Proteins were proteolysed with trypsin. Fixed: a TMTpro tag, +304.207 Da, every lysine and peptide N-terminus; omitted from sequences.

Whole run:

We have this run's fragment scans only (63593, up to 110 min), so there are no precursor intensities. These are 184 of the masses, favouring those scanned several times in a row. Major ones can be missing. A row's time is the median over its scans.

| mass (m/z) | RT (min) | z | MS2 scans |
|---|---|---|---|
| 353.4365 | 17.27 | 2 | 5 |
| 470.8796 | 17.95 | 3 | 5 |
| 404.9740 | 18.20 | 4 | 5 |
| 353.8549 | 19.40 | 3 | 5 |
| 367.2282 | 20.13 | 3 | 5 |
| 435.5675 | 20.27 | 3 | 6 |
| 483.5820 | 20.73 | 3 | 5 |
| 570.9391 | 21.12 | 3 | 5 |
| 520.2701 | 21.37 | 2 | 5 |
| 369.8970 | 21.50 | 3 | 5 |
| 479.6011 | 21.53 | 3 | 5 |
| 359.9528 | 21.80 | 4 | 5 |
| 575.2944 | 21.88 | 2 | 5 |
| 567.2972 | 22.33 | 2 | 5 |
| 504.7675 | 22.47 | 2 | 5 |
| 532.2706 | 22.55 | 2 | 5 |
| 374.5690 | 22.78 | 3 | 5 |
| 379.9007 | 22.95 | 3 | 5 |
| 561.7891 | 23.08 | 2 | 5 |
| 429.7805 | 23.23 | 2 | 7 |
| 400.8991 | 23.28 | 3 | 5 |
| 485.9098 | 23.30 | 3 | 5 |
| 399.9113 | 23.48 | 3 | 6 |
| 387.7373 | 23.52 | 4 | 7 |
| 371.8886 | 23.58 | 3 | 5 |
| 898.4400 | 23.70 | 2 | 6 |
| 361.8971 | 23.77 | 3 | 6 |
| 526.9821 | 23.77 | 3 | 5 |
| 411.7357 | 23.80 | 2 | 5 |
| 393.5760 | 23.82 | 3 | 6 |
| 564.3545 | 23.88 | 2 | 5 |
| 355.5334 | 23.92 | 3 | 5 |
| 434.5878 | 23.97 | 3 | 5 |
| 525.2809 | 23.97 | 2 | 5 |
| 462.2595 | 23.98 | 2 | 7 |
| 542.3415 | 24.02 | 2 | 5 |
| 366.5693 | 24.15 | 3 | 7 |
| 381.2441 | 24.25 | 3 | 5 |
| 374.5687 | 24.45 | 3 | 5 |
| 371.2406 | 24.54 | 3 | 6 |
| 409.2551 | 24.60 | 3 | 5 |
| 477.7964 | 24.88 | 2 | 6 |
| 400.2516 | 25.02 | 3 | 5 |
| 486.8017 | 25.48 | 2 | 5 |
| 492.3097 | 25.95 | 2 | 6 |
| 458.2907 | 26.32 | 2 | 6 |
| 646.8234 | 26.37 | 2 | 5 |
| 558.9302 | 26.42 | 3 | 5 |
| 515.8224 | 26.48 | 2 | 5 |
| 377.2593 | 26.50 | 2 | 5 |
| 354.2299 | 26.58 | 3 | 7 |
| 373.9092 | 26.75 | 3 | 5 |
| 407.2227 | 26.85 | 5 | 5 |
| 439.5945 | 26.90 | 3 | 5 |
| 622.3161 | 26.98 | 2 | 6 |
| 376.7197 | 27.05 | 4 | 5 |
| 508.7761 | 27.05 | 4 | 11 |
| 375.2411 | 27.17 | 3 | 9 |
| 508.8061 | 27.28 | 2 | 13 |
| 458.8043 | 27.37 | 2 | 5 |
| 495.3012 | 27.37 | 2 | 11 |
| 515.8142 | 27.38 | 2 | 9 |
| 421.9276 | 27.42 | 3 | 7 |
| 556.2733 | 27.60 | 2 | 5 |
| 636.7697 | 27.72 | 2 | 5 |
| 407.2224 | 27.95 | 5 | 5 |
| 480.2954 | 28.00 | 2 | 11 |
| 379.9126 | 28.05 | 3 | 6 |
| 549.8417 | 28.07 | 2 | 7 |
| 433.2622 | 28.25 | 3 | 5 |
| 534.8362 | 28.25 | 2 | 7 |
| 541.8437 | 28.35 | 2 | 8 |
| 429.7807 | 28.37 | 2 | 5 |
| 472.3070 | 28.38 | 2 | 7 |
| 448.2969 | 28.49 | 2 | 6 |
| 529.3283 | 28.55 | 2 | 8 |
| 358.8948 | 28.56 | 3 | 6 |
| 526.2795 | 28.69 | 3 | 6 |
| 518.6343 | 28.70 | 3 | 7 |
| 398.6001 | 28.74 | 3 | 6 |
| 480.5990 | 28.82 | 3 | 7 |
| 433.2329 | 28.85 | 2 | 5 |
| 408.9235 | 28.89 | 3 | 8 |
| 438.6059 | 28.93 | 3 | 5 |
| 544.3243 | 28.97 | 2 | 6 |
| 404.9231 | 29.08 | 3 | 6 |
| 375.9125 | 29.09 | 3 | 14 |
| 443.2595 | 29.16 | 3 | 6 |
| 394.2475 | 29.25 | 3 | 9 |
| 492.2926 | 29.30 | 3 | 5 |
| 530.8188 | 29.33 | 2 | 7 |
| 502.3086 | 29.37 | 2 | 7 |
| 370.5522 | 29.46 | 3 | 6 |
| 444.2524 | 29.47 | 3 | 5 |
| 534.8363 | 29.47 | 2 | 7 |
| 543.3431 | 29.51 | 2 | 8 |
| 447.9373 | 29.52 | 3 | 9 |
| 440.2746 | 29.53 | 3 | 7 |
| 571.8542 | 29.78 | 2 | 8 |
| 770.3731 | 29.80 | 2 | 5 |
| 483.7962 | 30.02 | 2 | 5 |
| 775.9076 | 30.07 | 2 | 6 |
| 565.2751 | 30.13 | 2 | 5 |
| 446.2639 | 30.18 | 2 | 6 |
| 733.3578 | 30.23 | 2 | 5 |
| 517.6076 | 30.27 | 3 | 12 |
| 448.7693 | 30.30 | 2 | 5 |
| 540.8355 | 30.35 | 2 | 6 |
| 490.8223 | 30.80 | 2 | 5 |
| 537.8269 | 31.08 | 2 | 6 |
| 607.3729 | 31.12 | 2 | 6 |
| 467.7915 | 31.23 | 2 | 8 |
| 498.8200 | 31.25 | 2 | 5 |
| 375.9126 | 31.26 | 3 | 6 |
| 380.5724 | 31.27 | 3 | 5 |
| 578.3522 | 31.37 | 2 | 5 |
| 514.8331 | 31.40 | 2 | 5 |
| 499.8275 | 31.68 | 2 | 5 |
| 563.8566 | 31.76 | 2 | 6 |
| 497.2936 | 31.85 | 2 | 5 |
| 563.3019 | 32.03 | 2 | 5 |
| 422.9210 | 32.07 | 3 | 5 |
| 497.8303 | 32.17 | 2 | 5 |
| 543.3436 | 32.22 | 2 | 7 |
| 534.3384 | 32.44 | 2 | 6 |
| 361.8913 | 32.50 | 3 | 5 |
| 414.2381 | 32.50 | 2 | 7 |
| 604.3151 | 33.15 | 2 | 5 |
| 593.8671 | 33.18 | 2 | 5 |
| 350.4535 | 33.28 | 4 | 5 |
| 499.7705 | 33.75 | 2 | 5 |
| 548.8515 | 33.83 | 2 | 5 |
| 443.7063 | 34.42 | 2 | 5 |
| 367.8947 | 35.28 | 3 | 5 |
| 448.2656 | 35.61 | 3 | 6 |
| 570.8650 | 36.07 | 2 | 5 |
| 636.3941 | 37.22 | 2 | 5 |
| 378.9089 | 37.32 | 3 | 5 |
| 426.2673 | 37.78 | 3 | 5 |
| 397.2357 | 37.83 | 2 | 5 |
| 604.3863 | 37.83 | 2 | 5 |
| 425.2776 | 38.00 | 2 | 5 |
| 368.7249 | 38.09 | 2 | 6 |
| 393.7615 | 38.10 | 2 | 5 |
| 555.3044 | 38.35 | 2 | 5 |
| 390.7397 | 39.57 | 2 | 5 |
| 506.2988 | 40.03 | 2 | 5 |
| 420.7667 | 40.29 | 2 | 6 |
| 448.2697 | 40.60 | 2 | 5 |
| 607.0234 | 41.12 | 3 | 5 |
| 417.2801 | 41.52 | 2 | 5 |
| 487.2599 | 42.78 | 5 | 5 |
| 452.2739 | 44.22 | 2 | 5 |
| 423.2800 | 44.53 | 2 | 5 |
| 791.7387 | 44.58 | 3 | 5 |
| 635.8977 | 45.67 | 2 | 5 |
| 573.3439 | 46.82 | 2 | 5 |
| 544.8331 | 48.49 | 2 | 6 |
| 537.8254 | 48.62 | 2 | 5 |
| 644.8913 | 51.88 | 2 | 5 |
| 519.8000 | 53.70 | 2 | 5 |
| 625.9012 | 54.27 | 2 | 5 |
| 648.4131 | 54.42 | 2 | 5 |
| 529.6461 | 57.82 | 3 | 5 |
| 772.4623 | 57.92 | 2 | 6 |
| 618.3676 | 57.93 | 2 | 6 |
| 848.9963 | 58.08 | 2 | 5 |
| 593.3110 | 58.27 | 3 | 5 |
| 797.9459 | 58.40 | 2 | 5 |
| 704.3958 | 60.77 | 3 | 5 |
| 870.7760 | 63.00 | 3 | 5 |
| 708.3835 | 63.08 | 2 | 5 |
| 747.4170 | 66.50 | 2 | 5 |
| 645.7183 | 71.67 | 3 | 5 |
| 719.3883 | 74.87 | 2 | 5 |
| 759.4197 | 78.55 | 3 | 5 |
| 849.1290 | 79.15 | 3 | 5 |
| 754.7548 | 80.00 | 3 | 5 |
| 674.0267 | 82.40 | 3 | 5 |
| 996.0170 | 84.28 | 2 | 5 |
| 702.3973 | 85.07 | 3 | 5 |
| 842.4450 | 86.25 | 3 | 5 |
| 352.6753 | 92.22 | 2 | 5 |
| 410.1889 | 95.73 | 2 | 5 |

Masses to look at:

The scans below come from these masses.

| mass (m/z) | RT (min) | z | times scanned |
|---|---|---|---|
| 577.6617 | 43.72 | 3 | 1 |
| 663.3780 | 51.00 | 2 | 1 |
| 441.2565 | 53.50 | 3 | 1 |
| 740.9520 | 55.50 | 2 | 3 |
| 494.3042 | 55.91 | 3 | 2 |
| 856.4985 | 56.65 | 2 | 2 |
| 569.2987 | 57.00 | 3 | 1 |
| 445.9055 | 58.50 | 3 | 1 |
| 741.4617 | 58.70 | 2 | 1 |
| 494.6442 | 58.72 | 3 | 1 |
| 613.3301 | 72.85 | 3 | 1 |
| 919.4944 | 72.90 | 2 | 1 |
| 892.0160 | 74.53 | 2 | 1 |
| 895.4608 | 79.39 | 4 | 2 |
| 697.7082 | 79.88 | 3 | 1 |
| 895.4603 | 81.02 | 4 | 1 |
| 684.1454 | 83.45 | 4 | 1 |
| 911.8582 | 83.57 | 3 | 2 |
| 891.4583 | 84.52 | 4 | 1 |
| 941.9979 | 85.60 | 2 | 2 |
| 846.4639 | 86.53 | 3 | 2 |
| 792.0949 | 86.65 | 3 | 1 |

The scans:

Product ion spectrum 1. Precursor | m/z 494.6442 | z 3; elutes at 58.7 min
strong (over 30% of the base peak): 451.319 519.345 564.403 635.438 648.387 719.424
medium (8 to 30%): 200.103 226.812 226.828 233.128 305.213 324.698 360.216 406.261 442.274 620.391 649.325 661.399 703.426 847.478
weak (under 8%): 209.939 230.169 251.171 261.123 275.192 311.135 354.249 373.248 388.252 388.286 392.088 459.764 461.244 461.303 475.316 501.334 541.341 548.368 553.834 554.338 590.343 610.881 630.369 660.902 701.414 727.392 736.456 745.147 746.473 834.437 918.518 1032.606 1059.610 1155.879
Rank 1: TLEAQALK 0.99
Labelled peaks: 451.32 is y1+, 564.40 is y2+, 635.44 is y3+, 406.26 is b1+, 519.35 is b2+, 648.39 is b3+, 719.42 is b4+, 847.48 is b5+, 918.52 is b6+, 746.47 is y4-NH3+, 501.33 is b2-H2O+, 701.41 is b4-H2O+, 620.39 is a3+, 200.10 is AQ internal, 305.21 is whole tag

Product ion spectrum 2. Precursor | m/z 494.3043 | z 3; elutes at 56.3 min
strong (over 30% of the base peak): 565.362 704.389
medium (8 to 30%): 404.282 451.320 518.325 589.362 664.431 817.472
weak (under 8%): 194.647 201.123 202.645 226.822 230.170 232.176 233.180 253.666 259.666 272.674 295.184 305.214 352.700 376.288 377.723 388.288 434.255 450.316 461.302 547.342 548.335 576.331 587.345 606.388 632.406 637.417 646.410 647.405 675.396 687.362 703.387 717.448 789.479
Rank 1: VNADIVNK 0.99
Labelled peaks: 451.32 is y1+, 565.36 is y2+, 664.43 is y3+, 404.28 is b1+, 518.33 is b2+, 589.36 is b3+, 704.39 is b4+, 817.47 is b5+, 548.34 is y2-NH3+, 647.41 is y3-NH3+, 687.36 is b4-NH3+, 376.29 is a1+, 789.48 is a5+, 305.21 is whole tag

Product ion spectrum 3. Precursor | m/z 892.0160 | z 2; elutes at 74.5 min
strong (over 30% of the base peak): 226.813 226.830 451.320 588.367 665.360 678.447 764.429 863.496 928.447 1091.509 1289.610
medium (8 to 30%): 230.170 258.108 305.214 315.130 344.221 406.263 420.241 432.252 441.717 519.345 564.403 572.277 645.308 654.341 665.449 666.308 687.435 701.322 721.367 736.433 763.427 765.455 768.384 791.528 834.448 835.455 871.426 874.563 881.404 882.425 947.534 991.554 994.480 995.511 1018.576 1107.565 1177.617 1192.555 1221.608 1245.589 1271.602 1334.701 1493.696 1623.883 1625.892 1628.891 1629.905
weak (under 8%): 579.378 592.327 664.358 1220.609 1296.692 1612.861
Rank 1: TGEELLAWQK 0.90
Labelled peaks: 451.32 is y1+, 579.38 is y2+, 765.46 is y3+, 406.26 is b1+, 592.33 is b3+, 721.37 is b4+, 834.45 is b5+, 947.53 is b6+, 1018.58 is b7+, 305.21 is whole tag, 835.46 is b5+ isotope

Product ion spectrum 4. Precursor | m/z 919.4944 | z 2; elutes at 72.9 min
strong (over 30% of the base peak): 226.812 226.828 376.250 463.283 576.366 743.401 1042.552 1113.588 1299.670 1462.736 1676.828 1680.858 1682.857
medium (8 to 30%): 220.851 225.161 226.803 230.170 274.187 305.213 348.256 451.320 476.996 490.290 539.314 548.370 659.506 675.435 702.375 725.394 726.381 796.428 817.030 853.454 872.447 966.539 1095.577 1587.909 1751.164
Rank 1: AYWAGIEPTAAEVR 0.99
Labelled peaks: 274.19 is y2+, 743.40 is y7+, 872.45 is y8+, 1042.55 is y10+, 1113.59 is y11+, 1299.67 is y12+, 1462.74 is y13+, 376.25 is b1+, 539.31 is b2+, 725.39 is b3+, 796.43 is b4+, 853.45 is b5+, 966.54 is b6+, 1095.58 is b7+, 726.38 is y7-NH3+, 348.26 is a1+, 305.21 is whole tag

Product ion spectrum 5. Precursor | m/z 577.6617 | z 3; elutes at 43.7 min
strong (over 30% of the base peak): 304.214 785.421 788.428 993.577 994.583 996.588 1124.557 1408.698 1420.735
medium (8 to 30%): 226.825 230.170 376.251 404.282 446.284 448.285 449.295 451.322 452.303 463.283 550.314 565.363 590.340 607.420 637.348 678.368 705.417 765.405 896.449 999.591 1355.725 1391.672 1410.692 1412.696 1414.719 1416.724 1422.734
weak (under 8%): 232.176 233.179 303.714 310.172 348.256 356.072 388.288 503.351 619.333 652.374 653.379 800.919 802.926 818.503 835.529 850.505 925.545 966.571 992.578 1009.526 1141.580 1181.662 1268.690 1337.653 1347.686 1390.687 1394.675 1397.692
Rank 1: ASSSQMLDKR 0.99
Labelled peaks: 607.42 is y2+, 304.21 is y2++, 835.53 is y4+, 966.57 is y5+, 1181.66 is y7+, 1268.69 is y8+, 1355.73 is y9+, 678.37 is y9++, 376.25 is b1+, 463.28 is b2+, 550.31 is b3+, 637.35 is b4+, 765.41 is b5+, 896.45 is b6+, 1009.53 is b7+, 1124.56 is b8+, 705.42 is y3-NH3+, 818.50 is y4-NH3+, 619.33 is b4-H2O+, 348.26 is a1+

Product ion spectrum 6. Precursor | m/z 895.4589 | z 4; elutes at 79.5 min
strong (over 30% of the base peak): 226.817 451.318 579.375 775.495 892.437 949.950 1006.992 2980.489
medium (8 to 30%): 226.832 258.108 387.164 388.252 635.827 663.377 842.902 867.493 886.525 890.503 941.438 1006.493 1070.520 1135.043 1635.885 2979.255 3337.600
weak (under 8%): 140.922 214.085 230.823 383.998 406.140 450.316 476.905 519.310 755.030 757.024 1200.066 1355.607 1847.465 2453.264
Rank 1: MNIINGGEHADNNVDIQEFM(+15.99)IQPVGAK 0.90
Labelled peaks: 451.32 is y1+, 579.38 is y3+, 775.50 is y5+, 388.25 is y5++, 663.38 is b3+, 890.50 is b5+, 635.83 is b9++, 842.90 is b13++, 892.44 is b14++, 949.95 is b15++, 1006.49 is b16++, 1070.52 is b17++, 1135.04 is b18++, 886.53 is y6-NH3+, 941.44 is b15-NH3++, 1200.07 is b19-NH3++, 258.11 is QE internal, 1006.99 is b16++ isotope

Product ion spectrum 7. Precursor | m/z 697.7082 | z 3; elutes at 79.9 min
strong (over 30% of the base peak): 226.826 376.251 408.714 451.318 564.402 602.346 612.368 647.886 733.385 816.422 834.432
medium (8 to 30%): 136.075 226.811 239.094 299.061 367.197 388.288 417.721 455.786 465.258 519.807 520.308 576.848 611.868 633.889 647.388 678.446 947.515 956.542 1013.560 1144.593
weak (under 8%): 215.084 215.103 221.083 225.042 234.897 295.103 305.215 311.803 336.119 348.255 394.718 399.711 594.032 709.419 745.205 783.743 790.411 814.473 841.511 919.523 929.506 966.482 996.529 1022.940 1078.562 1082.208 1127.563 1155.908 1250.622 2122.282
Rank 1: APEMTIMGDYNLK 0.99
Labelled peaks: 451.32 is y1+, 564.40 is y2+, 678.45 is y3+, 841.51 is y4+, 956.54 is y5+, 1013.56 is y6+, 1144.59 is y7+, 376.25 is b1+, 602.35 is b3+, 733.39 is b4+, 834.43 is b5+, 947.52 is b6+, 1078.56 is b7+, 1250.62 is b9+, 996.53 is y6-NH3+, 1127.56 is y7-NH3+, 816.42 is b5-H2O+, 929.51 is b6-H2O+, 348.26 is a1+, 919.52 is a6+, 336.12 is GDY internal, 136.08 is imm(Y), 305.22 is whole tag

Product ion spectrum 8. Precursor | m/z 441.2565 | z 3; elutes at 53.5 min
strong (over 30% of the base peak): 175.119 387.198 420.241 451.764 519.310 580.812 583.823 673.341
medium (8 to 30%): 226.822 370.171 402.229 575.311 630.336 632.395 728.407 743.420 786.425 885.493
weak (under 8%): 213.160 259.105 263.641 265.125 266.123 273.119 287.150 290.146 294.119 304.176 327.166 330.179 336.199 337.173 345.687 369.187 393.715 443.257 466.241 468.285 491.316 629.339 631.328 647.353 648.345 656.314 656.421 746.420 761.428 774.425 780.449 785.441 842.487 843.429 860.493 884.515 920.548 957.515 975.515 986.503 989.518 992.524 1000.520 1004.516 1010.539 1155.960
Rank 1: DVLFRPDR 0.99
Labelled peaks: 175.12 is y1+, 290.15 is y2+, 387.20 is y3+, 345.69 is y5++, 402.23 is y6++, 451.76 is y7++, 420.24 is b1+, 519.31 is b2+, 632.40 is b3+, 468.29 is b5++, 273.12 is y2-NH3+, 369.19 is y3-H2O+, 370.17 is y3-NH3+, 263.64 is y4-NH3++, 673.34 is y5-NH3+, 337.17 is y5-NH3++, 785.44 is y6-H2O+, 786.43 is y6-NH3+, 393.72 is y6-NH3++, 884.52 is y7-H2O+, 885.49 is y7-NH3+, 491.32 is a2+, 213.16 is VL internal, 304.18 is FR internal

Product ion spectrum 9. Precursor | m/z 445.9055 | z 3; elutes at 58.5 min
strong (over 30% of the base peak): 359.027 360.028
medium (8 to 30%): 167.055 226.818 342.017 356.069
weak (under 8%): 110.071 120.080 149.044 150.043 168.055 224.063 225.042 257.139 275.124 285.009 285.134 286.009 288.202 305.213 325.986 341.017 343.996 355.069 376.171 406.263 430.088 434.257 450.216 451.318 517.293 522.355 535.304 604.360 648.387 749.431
Rank 1: ETITHHFF 0.80
Labelled peaks: 450.22 is y3+, 434.26 is b1+, 535.30 is b2+, 648.39 is b3+, 749.43 is b4+, 517.29 is b2-H2O+, 406.26 is a1+, 110.07 is imm(H), 120.08 is imm(F), 305.21 is whole tag

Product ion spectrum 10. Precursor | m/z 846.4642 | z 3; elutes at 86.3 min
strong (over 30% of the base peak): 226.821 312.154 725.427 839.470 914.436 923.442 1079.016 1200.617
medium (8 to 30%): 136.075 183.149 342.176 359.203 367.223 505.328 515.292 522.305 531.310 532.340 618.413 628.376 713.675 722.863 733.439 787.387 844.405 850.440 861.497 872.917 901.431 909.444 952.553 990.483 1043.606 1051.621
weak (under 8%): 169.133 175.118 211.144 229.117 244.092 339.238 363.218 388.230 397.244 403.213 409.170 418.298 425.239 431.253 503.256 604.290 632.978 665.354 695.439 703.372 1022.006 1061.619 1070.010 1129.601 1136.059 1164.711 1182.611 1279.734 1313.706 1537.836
Rank 1: TVIN(+0.98)QVTYLPIASEVTDVNR 0.99
Labelled peaks: 175.12 is y1+, 388.23 is y3+, 503.26 is y4+, 703.37 is y6+, 990.48 is y9+, 1200.62 is y11+, 1313.71 is y12+, 505.33 is b2+, 618.41 is b3+, 733.44 is b4+, 861.50 is b5+, 1061.62 is b7+, 901.43 is y8-H2O+, 1182.61 is y11-H2O+, 1043.61 is b7-H2O+, 136.08 is imm(Y)

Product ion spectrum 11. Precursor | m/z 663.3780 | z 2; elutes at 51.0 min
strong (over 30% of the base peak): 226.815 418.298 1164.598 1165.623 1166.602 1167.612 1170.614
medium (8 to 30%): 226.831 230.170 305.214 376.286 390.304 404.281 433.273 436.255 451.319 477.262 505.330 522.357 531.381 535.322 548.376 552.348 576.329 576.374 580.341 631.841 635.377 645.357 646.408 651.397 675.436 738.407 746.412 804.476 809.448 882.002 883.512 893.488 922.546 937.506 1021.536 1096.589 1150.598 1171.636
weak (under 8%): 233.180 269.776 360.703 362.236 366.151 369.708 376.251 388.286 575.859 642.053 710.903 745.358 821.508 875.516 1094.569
Rank 1: GAFTGAQTLR 0.90
Labelled peaks: 746.41 is y7+, 893.49 is y8+, 362.24 is b1+, 433.27 is b2+, 580.34 is b3+, 738.41 is b5+, 809.45 is b6+, 937.51 is b7+, 1021.54 is b8-NH3+, 552.35 is a3+, 305.21 is whole tag

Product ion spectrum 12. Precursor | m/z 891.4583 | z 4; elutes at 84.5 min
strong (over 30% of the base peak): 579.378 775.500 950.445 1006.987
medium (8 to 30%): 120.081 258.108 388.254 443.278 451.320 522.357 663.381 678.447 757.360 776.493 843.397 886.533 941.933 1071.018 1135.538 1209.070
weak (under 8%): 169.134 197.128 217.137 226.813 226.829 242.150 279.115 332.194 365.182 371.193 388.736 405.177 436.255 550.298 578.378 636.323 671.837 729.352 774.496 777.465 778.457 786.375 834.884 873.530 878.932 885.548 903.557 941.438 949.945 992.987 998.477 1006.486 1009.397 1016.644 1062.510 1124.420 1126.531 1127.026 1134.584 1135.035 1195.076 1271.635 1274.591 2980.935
Compared with scan 6, the neutral mass is about 16.00 Da lighter. Recurring here: that scan's b3+, b15++, b16++, b18++, y1+, y3+, y5+ and y5++.
Rank 1: MNIINGGEHADNNVDIQEFMIQPVGAK 0.99
Labelled peaks: 451.32 is y1+, 522.36 is y2+, 579.38 is y3+, 678.45 is y4+, 775.50 is y5+, 388.25 is y5++, 903.56 is y6+, 1016.64 is y7+, 436.26 is b1+, 550.30 is b2+, 663.38 is b3+, 949.95 is b15++, 1006.49 is b16++, 1135.04 is b18++, 886.53 is y6-NH3+, 1271.64 is y20-NH3++, 941.44 is b15-NH3++, 1126.53 is b18-NH3++, 371.19 is IQE internal, 405.18 is QEF internal, 120.08 is imm(F), 941.93 is b15-NH3++ isotope, 1127.03 is b18-NH3++ isotope

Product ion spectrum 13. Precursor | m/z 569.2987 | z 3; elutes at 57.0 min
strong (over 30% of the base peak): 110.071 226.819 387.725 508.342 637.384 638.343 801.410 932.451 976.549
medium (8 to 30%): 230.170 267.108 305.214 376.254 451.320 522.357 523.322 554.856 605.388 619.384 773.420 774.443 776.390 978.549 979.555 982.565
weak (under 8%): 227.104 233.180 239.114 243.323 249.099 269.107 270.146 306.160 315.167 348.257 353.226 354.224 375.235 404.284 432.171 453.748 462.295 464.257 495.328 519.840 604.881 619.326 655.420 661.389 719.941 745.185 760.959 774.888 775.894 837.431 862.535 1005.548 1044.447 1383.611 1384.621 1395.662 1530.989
Rank 1: AFDYMHEGK 0.99
Labelled peaks: 451.32 is y1+, 508.34 is y2+, 637.38 is y3+, 774.44 is y4+, 387.73 is y4++, 376.25 is b1+, 523.32 is b2+, 638.34 is b3+, 801.41 is b4+, 932.45 is b5+, 348.26 is a1+, 495.33 is a2+, 773.42 is a4+, 239.11 is HE-CO internal, 249.10 is HE-H2O internal, 267.11 is HE internal, 269.11 is MH internal, 432.17 is YMH internal, 110.07 is imm(H), 305.21 is whole tag

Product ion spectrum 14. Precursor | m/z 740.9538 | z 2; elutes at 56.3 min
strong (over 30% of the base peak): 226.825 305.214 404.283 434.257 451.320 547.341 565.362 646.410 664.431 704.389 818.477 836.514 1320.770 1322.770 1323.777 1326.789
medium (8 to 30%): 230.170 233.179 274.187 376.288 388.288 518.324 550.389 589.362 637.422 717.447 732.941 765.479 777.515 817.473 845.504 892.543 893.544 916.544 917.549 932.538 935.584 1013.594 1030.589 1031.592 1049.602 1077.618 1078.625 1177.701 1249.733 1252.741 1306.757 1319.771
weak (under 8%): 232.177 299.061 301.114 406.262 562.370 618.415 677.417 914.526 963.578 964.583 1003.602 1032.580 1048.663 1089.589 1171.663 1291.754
Same neutral mass as scan 2, in a different charge state and at about the same time. The peaks in common include scan 2's b1+, b2+, b3+, b4+, b5+, y1+, y2+ and y3+.
Rank 1: VNADIVNK 0.99
Labelled peaks: 451.32 is y1+, 565.36 is y2+, 664.43 is y3+, 777.52 is y4+, 892.54 is y5+, 963.58 is y6+, 1077.62 is y7+, 404.28 is b1+, 518.32 is b2+, 589.36 is b3+, 704.39 is b4+, 817.47 is b5+, 916.54 is b6+, 1030.59 is b7+, 376.29 is a1+, 301.11 is NAD internal, 305.21 is whole tag

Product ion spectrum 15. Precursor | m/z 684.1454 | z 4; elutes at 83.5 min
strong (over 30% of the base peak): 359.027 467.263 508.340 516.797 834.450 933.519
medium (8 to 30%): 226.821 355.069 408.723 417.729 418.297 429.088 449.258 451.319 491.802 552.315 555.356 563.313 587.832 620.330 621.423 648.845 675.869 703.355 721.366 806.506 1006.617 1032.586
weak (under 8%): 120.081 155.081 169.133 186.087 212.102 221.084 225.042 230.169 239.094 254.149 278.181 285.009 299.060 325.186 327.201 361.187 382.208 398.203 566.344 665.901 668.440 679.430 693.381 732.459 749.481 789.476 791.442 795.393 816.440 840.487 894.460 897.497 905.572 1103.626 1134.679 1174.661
Rank 1: EGETLVVAAATGPVGATVGQIGK 0.99
Labelled peaks: 451.32 is y1+, 508.34 is y2+, 621.42 is y3+, 749.48 is y4+, 806.51 is y5+, 905.57 is y6+, 1006.62 is y7+, 1134.68 is y9+, 665.90 is y11++, 721.37 is b4+, 834.45 is b5+, 933.52 is b6+, 1032.59 is b7+, 1103.63 is b8+, 1174.66 is b9+, 732.46 is y4-NH3+, 789.48 is y5-NH3+, 703.36 is b4-H2O+, 816.44 is b5-H2O+, 155.08 is GP internal, 186.09 is GQ internal, 254.15 is GPV internal, 325.19 is PVGA internal

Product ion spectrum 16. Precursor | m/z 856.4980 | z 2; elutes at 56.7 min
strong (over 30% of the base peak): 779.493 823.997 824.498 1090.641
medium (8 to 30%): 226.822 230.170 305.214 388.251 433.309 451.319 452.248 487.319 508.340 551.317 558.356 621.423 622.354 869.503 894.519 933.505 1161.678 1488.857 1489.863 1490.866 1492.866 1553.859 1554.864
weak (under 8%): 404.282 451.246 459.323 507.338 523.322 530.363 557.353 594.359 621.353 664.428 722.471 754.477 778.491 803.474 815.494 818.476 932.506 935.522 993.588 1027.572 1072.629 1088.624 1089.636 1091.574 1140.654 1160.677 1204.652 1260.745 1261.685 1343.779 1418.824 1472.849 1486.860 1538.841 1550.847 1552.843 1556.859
Rank 1: M(+15.99)VAPVDGTIGK 0.99
Labelled peaks: 451.32 is y1+, 508.34 is y2+, 621.42 is y3+, 722.47 is y4+, 779.49 is y5+, 894.52 is y6+, 993.59 is y7+, 1090.64 is y8+, 1161.68 is y9+, 1260.75 is y10+, 452.25 is b1+, 551.32 is b2+, 622.35 is b3+, 818.48 is b5+, 933.51 is b6+, 1091.57 is b8+, 1204.65 is b9+, 1261.69 is b10+, 433.31 is y1-H2O+, 1072.63 is y8-H2O+, 487.32 is b2-CH4SO+, 558.36 is b3-CH4SO+, 754.48 is b5-CH4SO+, 869.50 is b6-CH4SO+, 1027.57 is b8-CH4SO+, 1140.65 is b9-CH4SO+, 523.32 is a2+, 594.36 is a3+, 824.50 is p-CH4SO++, 305.21 is whole tag

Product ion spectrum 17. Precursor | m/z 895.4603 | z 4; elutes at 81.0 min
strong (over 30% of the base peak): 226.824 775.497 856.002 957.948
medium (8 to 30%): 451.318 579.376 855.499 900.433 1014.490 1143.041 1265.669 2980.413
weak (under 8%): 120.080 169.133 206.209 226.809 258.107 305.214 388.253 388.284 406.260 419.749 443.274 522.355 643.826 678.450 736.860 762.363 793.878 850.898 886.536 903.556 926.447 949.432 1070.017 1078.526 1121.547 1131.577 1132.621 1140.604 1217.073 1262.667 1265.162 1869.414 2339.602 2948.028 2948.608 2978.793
The same precursor as scan 6, but 2 min later. A modification may sit on another residue here, which would move the fragments between the two sites. Recurring here: that scan's y1+, y3+, y5+ and y5++.
Rank 1: M(+15.99)NIINGGEHADNNVDIQEFMIQPVGAK 0.98
Labelled peaks: 451.32 is y1+, 522.36 is y2+, 579.38 is y3+, 678.45 is y4+, 775.50 is y5+, 388.25 is y5++, 903.56 is y6+, 643.83 is b9++, 736.86 is b11++, 793.88 is b12++, 850.90 is b13++, 900.43 is b14++, 957.95 is b15++, 1014.49 is b16++, 1078.53 is b17++, 1143.04 is b18++, 886.54 is y6-NH3+, 1131.58 is b8-H2O+, 949.43 is b15-NH3++, 120.08 is imm(F), 305.21 is whole tag

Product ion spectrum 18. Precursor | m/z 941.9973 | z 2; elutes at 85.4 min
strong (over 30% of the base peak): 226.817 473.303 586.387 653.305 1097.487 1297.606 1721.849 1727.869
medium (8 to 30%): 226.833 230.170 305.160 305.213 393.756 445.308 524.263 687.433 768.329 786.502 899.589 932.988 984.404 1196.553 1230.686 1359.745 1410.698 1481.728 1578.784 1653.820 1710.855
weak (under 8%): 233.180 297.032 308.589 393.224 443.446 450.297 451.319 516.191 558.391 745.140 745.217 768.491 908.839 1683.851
Rank 1: PALTVLSEDEMAFR 0.99
Labelled peaks: 393.22 is y3+, 524.26 is y4+, 653.31 is y5+, 768.33 is y6+, 984.40 is y8+, 1097.49 is y9+, 1196.55 is y10+, 1297.61 is y11+, 1410.70 is y12+, 1481.73 is y13+, 473.30 is b2+, 586.39 is b3+, 687.43 is b4+, 786.50 is b5+, 899.59 is b6+, 1230.69 is b9+, 305.16 is y2-NH3+, 768.49 is b5-H2O+, 445.31 is a2+, 558.39 is a3+, 932.99 is p-H2O++, 305.21 is whole tag

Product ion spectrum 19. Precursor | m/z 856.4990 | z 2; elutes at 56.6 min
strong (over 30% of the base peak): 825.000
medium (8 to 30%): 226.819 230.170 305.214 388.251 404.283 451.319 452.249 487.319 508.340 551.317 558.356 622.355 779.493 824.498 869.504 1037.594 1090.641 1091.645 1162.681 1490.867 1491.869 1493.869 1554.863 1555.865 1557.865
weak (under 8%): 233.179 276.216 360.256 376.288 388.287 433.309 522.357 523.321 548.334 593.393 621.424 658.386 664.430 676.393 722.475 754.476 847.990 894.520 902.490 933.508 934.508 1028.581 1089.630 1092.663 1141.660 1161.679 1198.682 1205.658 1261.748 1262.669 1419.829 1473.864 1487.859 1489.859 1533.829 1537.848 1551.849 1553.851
Same precursor as scan 16 and at about the same time. Recurring here: scan 16's y1+, y2+, y3+, y4+, y5+, y6+, y8+ and y9+.
Rank 1: M(+15.99)VAPVDGTIGK 0.99
Labelled peaks: 451.32 is y1+, 508.34 is y2+, 621.42 is y3+, 722.48 is y4+, 779.49 is y5+, 894.52 is y6+, 1090.64 is y8+, 1161.68 is y9+, 452.25 is b1+, 551.32 is b2+, 622.36 is b3+, 933.51 is b6+, 433.31 is y1-H2O+, 487.32 is b2-CH4SO+, 558.36 is b3-CH4SO+, 754.48 is b5-CH4SO+, 869.50 is b6-CH4SO+, 523.32 is a2+, 824.50 is p-CH4SO++, 847.99 is p-NH3++, 305.21 is whole tag, 934.51 is b6+ isotope

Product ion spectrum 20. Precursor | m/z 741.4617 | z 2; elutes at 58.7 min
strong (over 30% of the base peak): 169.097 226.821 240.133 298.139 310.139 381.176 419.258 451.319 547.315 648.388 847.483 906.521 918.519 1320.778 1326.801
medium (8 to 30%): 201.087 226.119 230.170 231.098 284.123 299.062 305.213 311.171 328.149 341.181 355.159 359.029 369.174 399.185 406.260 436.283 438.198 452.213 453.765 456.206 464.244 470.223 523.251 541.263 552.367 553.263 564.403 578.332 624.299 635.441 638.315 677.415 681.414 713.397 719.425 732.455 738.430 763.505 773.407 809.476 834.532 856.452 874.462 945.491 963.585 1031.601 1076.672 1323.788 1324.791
Same neutral mass as scan 1, at another charge and at about the same time. Shared peaks include scan 1's b1+, b3+, b4+, b5+, b6+, y1+, y2+ and y3+.
Rank 1: TLEAQALK 0.99
Labelled peaks: 451.32 is y1+, 564.40 is y2+, 635.44 is y3+, 763.51 is y4+, 834.53 is y5+, 963.59 is y6+, 1076.67 is y7+, 406.26 is b1+, 648.39 is b3+, 719.43 is b4+, 847.48 is b5+, 918.52 is b6+, 1031.60 is b7+, 732.46 is p-H2O++, 305.21 is whole tag

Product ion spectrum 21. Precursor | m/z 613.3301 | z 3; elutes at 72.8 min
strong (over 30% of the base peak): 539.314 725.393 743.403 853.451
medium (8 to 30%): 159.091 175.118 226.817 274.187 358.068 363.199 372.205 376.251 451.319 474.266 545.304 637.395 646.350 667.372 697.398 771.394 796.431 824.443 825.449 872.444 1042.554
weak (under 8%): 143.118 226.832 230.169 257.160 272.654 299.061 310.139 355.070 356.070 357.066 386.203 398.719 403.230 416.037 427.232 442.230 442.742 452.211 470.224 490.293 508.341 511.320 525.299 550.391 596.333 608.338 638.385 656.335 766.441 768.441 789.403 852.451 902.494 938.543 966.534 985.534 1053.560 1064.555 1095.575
Same neutral mass as scan 4, in a different charge state and at about the same time. Recurring here: scan 4's b4+, b5+, b6+, b7+, y2+, y7+, y8+ and y10+.
Rank 1: AYWAGIEPTAAEVR 0.99
Labelled peaks: 175.12 is y1+, 274.19 is y2+, 403.23 is y3+, 474.27 is y4+, 545.30 is y5+, 646.35 is y6+, 743.40 is y7+, 372.21 is y7++, 872.44 is y8+, 985.53 is y9+, 1042.55 is y10+, 376.25 is b1+, 539.31 is b2+, 725.39 is b3+, 796.43 is b4+, 853.45 is b5+, 966.53 is b6+, 1095.58 is b7+, 257.16 is y2-NH3+, 386.20 is y3-NH3+, 363.20 is y7-H2O++, 511.32 is a2+, 697.40 is a3+, 938.54 is a6+, 470.22 is PTAAE internal, 159.09 is imm(W)

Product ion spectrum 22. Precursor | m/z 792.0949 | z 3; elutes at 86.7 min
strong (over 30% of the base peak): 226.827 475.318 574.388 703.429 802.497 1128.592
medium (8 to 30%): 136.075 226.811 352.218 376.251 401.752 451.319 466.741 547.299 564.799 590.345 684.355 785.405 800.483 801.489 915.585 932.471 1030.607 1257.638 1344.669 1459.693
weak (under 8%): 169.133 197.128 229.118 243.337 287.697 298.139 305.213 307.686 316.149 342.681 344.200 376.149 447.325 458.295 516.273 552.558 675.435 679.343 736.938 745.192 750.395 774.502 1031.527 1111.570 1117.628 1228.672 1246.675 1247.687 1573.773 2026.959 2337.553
Rank 1: AVVEVLDSEPVFTHSVWR 0.99
Labelled peaks: 547.30 is y4+, 684.36 is y5+, 342.68 is y5++, 785.41 is y6+, 932.47 is y7+, 466.74 is y7++, 516.27 is y8++, 1128.59 is y9+, 564.80 is y9++, 1257.64 is y10+, 1344.67 is y11+, 1459.69 is y12+, 376.25 is b1+, 475.32 is b2+, 574.39 is b3+, 703.43 is b4+, 802.50 is b5+, 915.59 is b6+, 1030.61 is b7+, 1246.68 is b9+, 1111.57 is y9-NH3+, 1228.67 is b9-H2O+, 447.33 is a2+, 675.44 is a4+, 774.50 is a5+, 169.13 is PV-CO internal, 197.13 is PV internal, 229.12 is VE internal, 298.14 is LDS-H2O internal, 316.15 is LDS internal, 305.21 is whole tag, 1247.69 is b9+ isotope

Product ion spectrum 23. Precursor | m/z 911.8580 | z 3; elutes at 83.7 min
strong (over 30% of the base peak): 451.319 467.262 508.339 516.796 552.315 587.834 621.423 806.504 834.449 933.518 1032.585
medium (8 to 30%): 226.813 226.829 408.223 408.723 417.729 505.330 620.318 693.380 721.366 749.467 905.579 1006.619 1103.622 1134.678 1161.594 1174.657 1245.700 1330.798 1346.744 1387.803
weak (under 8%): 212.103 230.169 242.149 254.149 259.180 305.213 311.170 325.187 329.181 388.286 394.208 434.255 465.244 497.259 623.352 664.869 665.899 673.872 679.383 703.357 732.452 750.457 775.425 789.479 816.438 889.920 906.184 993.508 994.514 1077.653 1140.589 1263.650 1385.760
The same neutral mass as scan 15, in a different charge state and at about the same time. Shared peaks include scan 15's y1+, y2+, y3+, y5+, y6+, y7+, y9+ and y11++.
Rank 1: EGETLVVAAATGPVGATVGQIGK 0.99
Labelled peaks: 451.32 is y1+, 508.34 is y2+, 621.42 is y3+, 806.50 is y5+, 905.58 is y6+, 1006.62 is y7+, 1077.65 is y8+, 1134.68 is y9+, 1330.80 is y11+, 665.90 is y11++, 434.26 is b1+, 620.32 is b3+, 721.37 is b4+, 834.45 is b5+, 933.52 is b6+, 1032.59 is b7+, 1103.62 is b8+, 1174.66 is b9+, 1245.70 is b10+, 1346.74 is b11+, 732.45 is y4-NH3+, 789.48 is y5-NH3+, 703.36 is b4-H2O+, 816.44 is b5-H2O+, 1385.76 is b12-H2O+, 906.18 is p-NH3+++, 242.15 is QI internal, 254.15 is GPV internal, 311.17 is GPVG internal, 325.19 is PVGA internal, 329.18 is VGAT internal, 305.21 is whole tag

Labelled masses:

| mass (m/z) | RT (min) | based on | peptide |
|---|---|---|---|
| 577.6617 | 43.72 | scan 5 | ASSSQMLDKR |
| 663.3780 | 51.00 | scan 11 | GAFTGAQTLR |
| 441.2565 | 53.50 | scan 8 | DVLFRPDR |
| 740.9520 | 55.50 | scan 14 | VNADIVNK |
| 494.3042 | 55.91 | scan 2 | VNADIVNK |
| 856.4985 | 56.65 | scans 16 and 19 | M(+15.99)VAPVDGTIGK |
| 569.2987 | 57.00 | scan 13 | AFDYMHEGK |
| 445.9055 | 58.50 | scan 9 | ETITHHFF (uncertain) |
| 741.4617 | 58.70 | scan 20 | TLEAQALK |
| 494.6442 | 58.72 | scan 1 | TLEAQALK |
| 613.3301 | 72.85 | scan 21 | AYWAGIEPTAAEVR |
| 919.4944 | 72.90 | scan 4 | AYWAGIEPTAAEVR |
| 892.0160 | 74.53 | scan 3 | TGEELLAWQK |
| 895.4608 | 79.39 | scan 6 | MNIINGGEHADNNVDIQEFM(+15.99)IQPVGAK |
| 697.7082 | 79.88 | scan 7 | APEMTIMGDYNLK |
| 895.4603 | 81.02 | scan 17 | M(+15.99)NIINGGEHADNNVDIQEFMIQPVGAK |
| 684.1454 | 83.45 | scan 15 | EGETLVVAAATGPVGATVGQIGK |
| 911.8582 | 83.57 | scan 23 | EGETLVVAAATGPVGATVGQIGK |
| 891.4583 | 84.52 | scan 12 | MNIINGGEHADNNVDIQEFMIQPVGAK |
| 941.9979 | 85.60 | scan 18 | PALTVLSEDEMAFR |
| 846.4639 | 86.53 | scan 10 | TVIN(+0.98)QVTYLPIASEVTDVNR |
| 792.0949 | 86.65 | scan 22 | AVVEVLDSEPVFTHSVWR |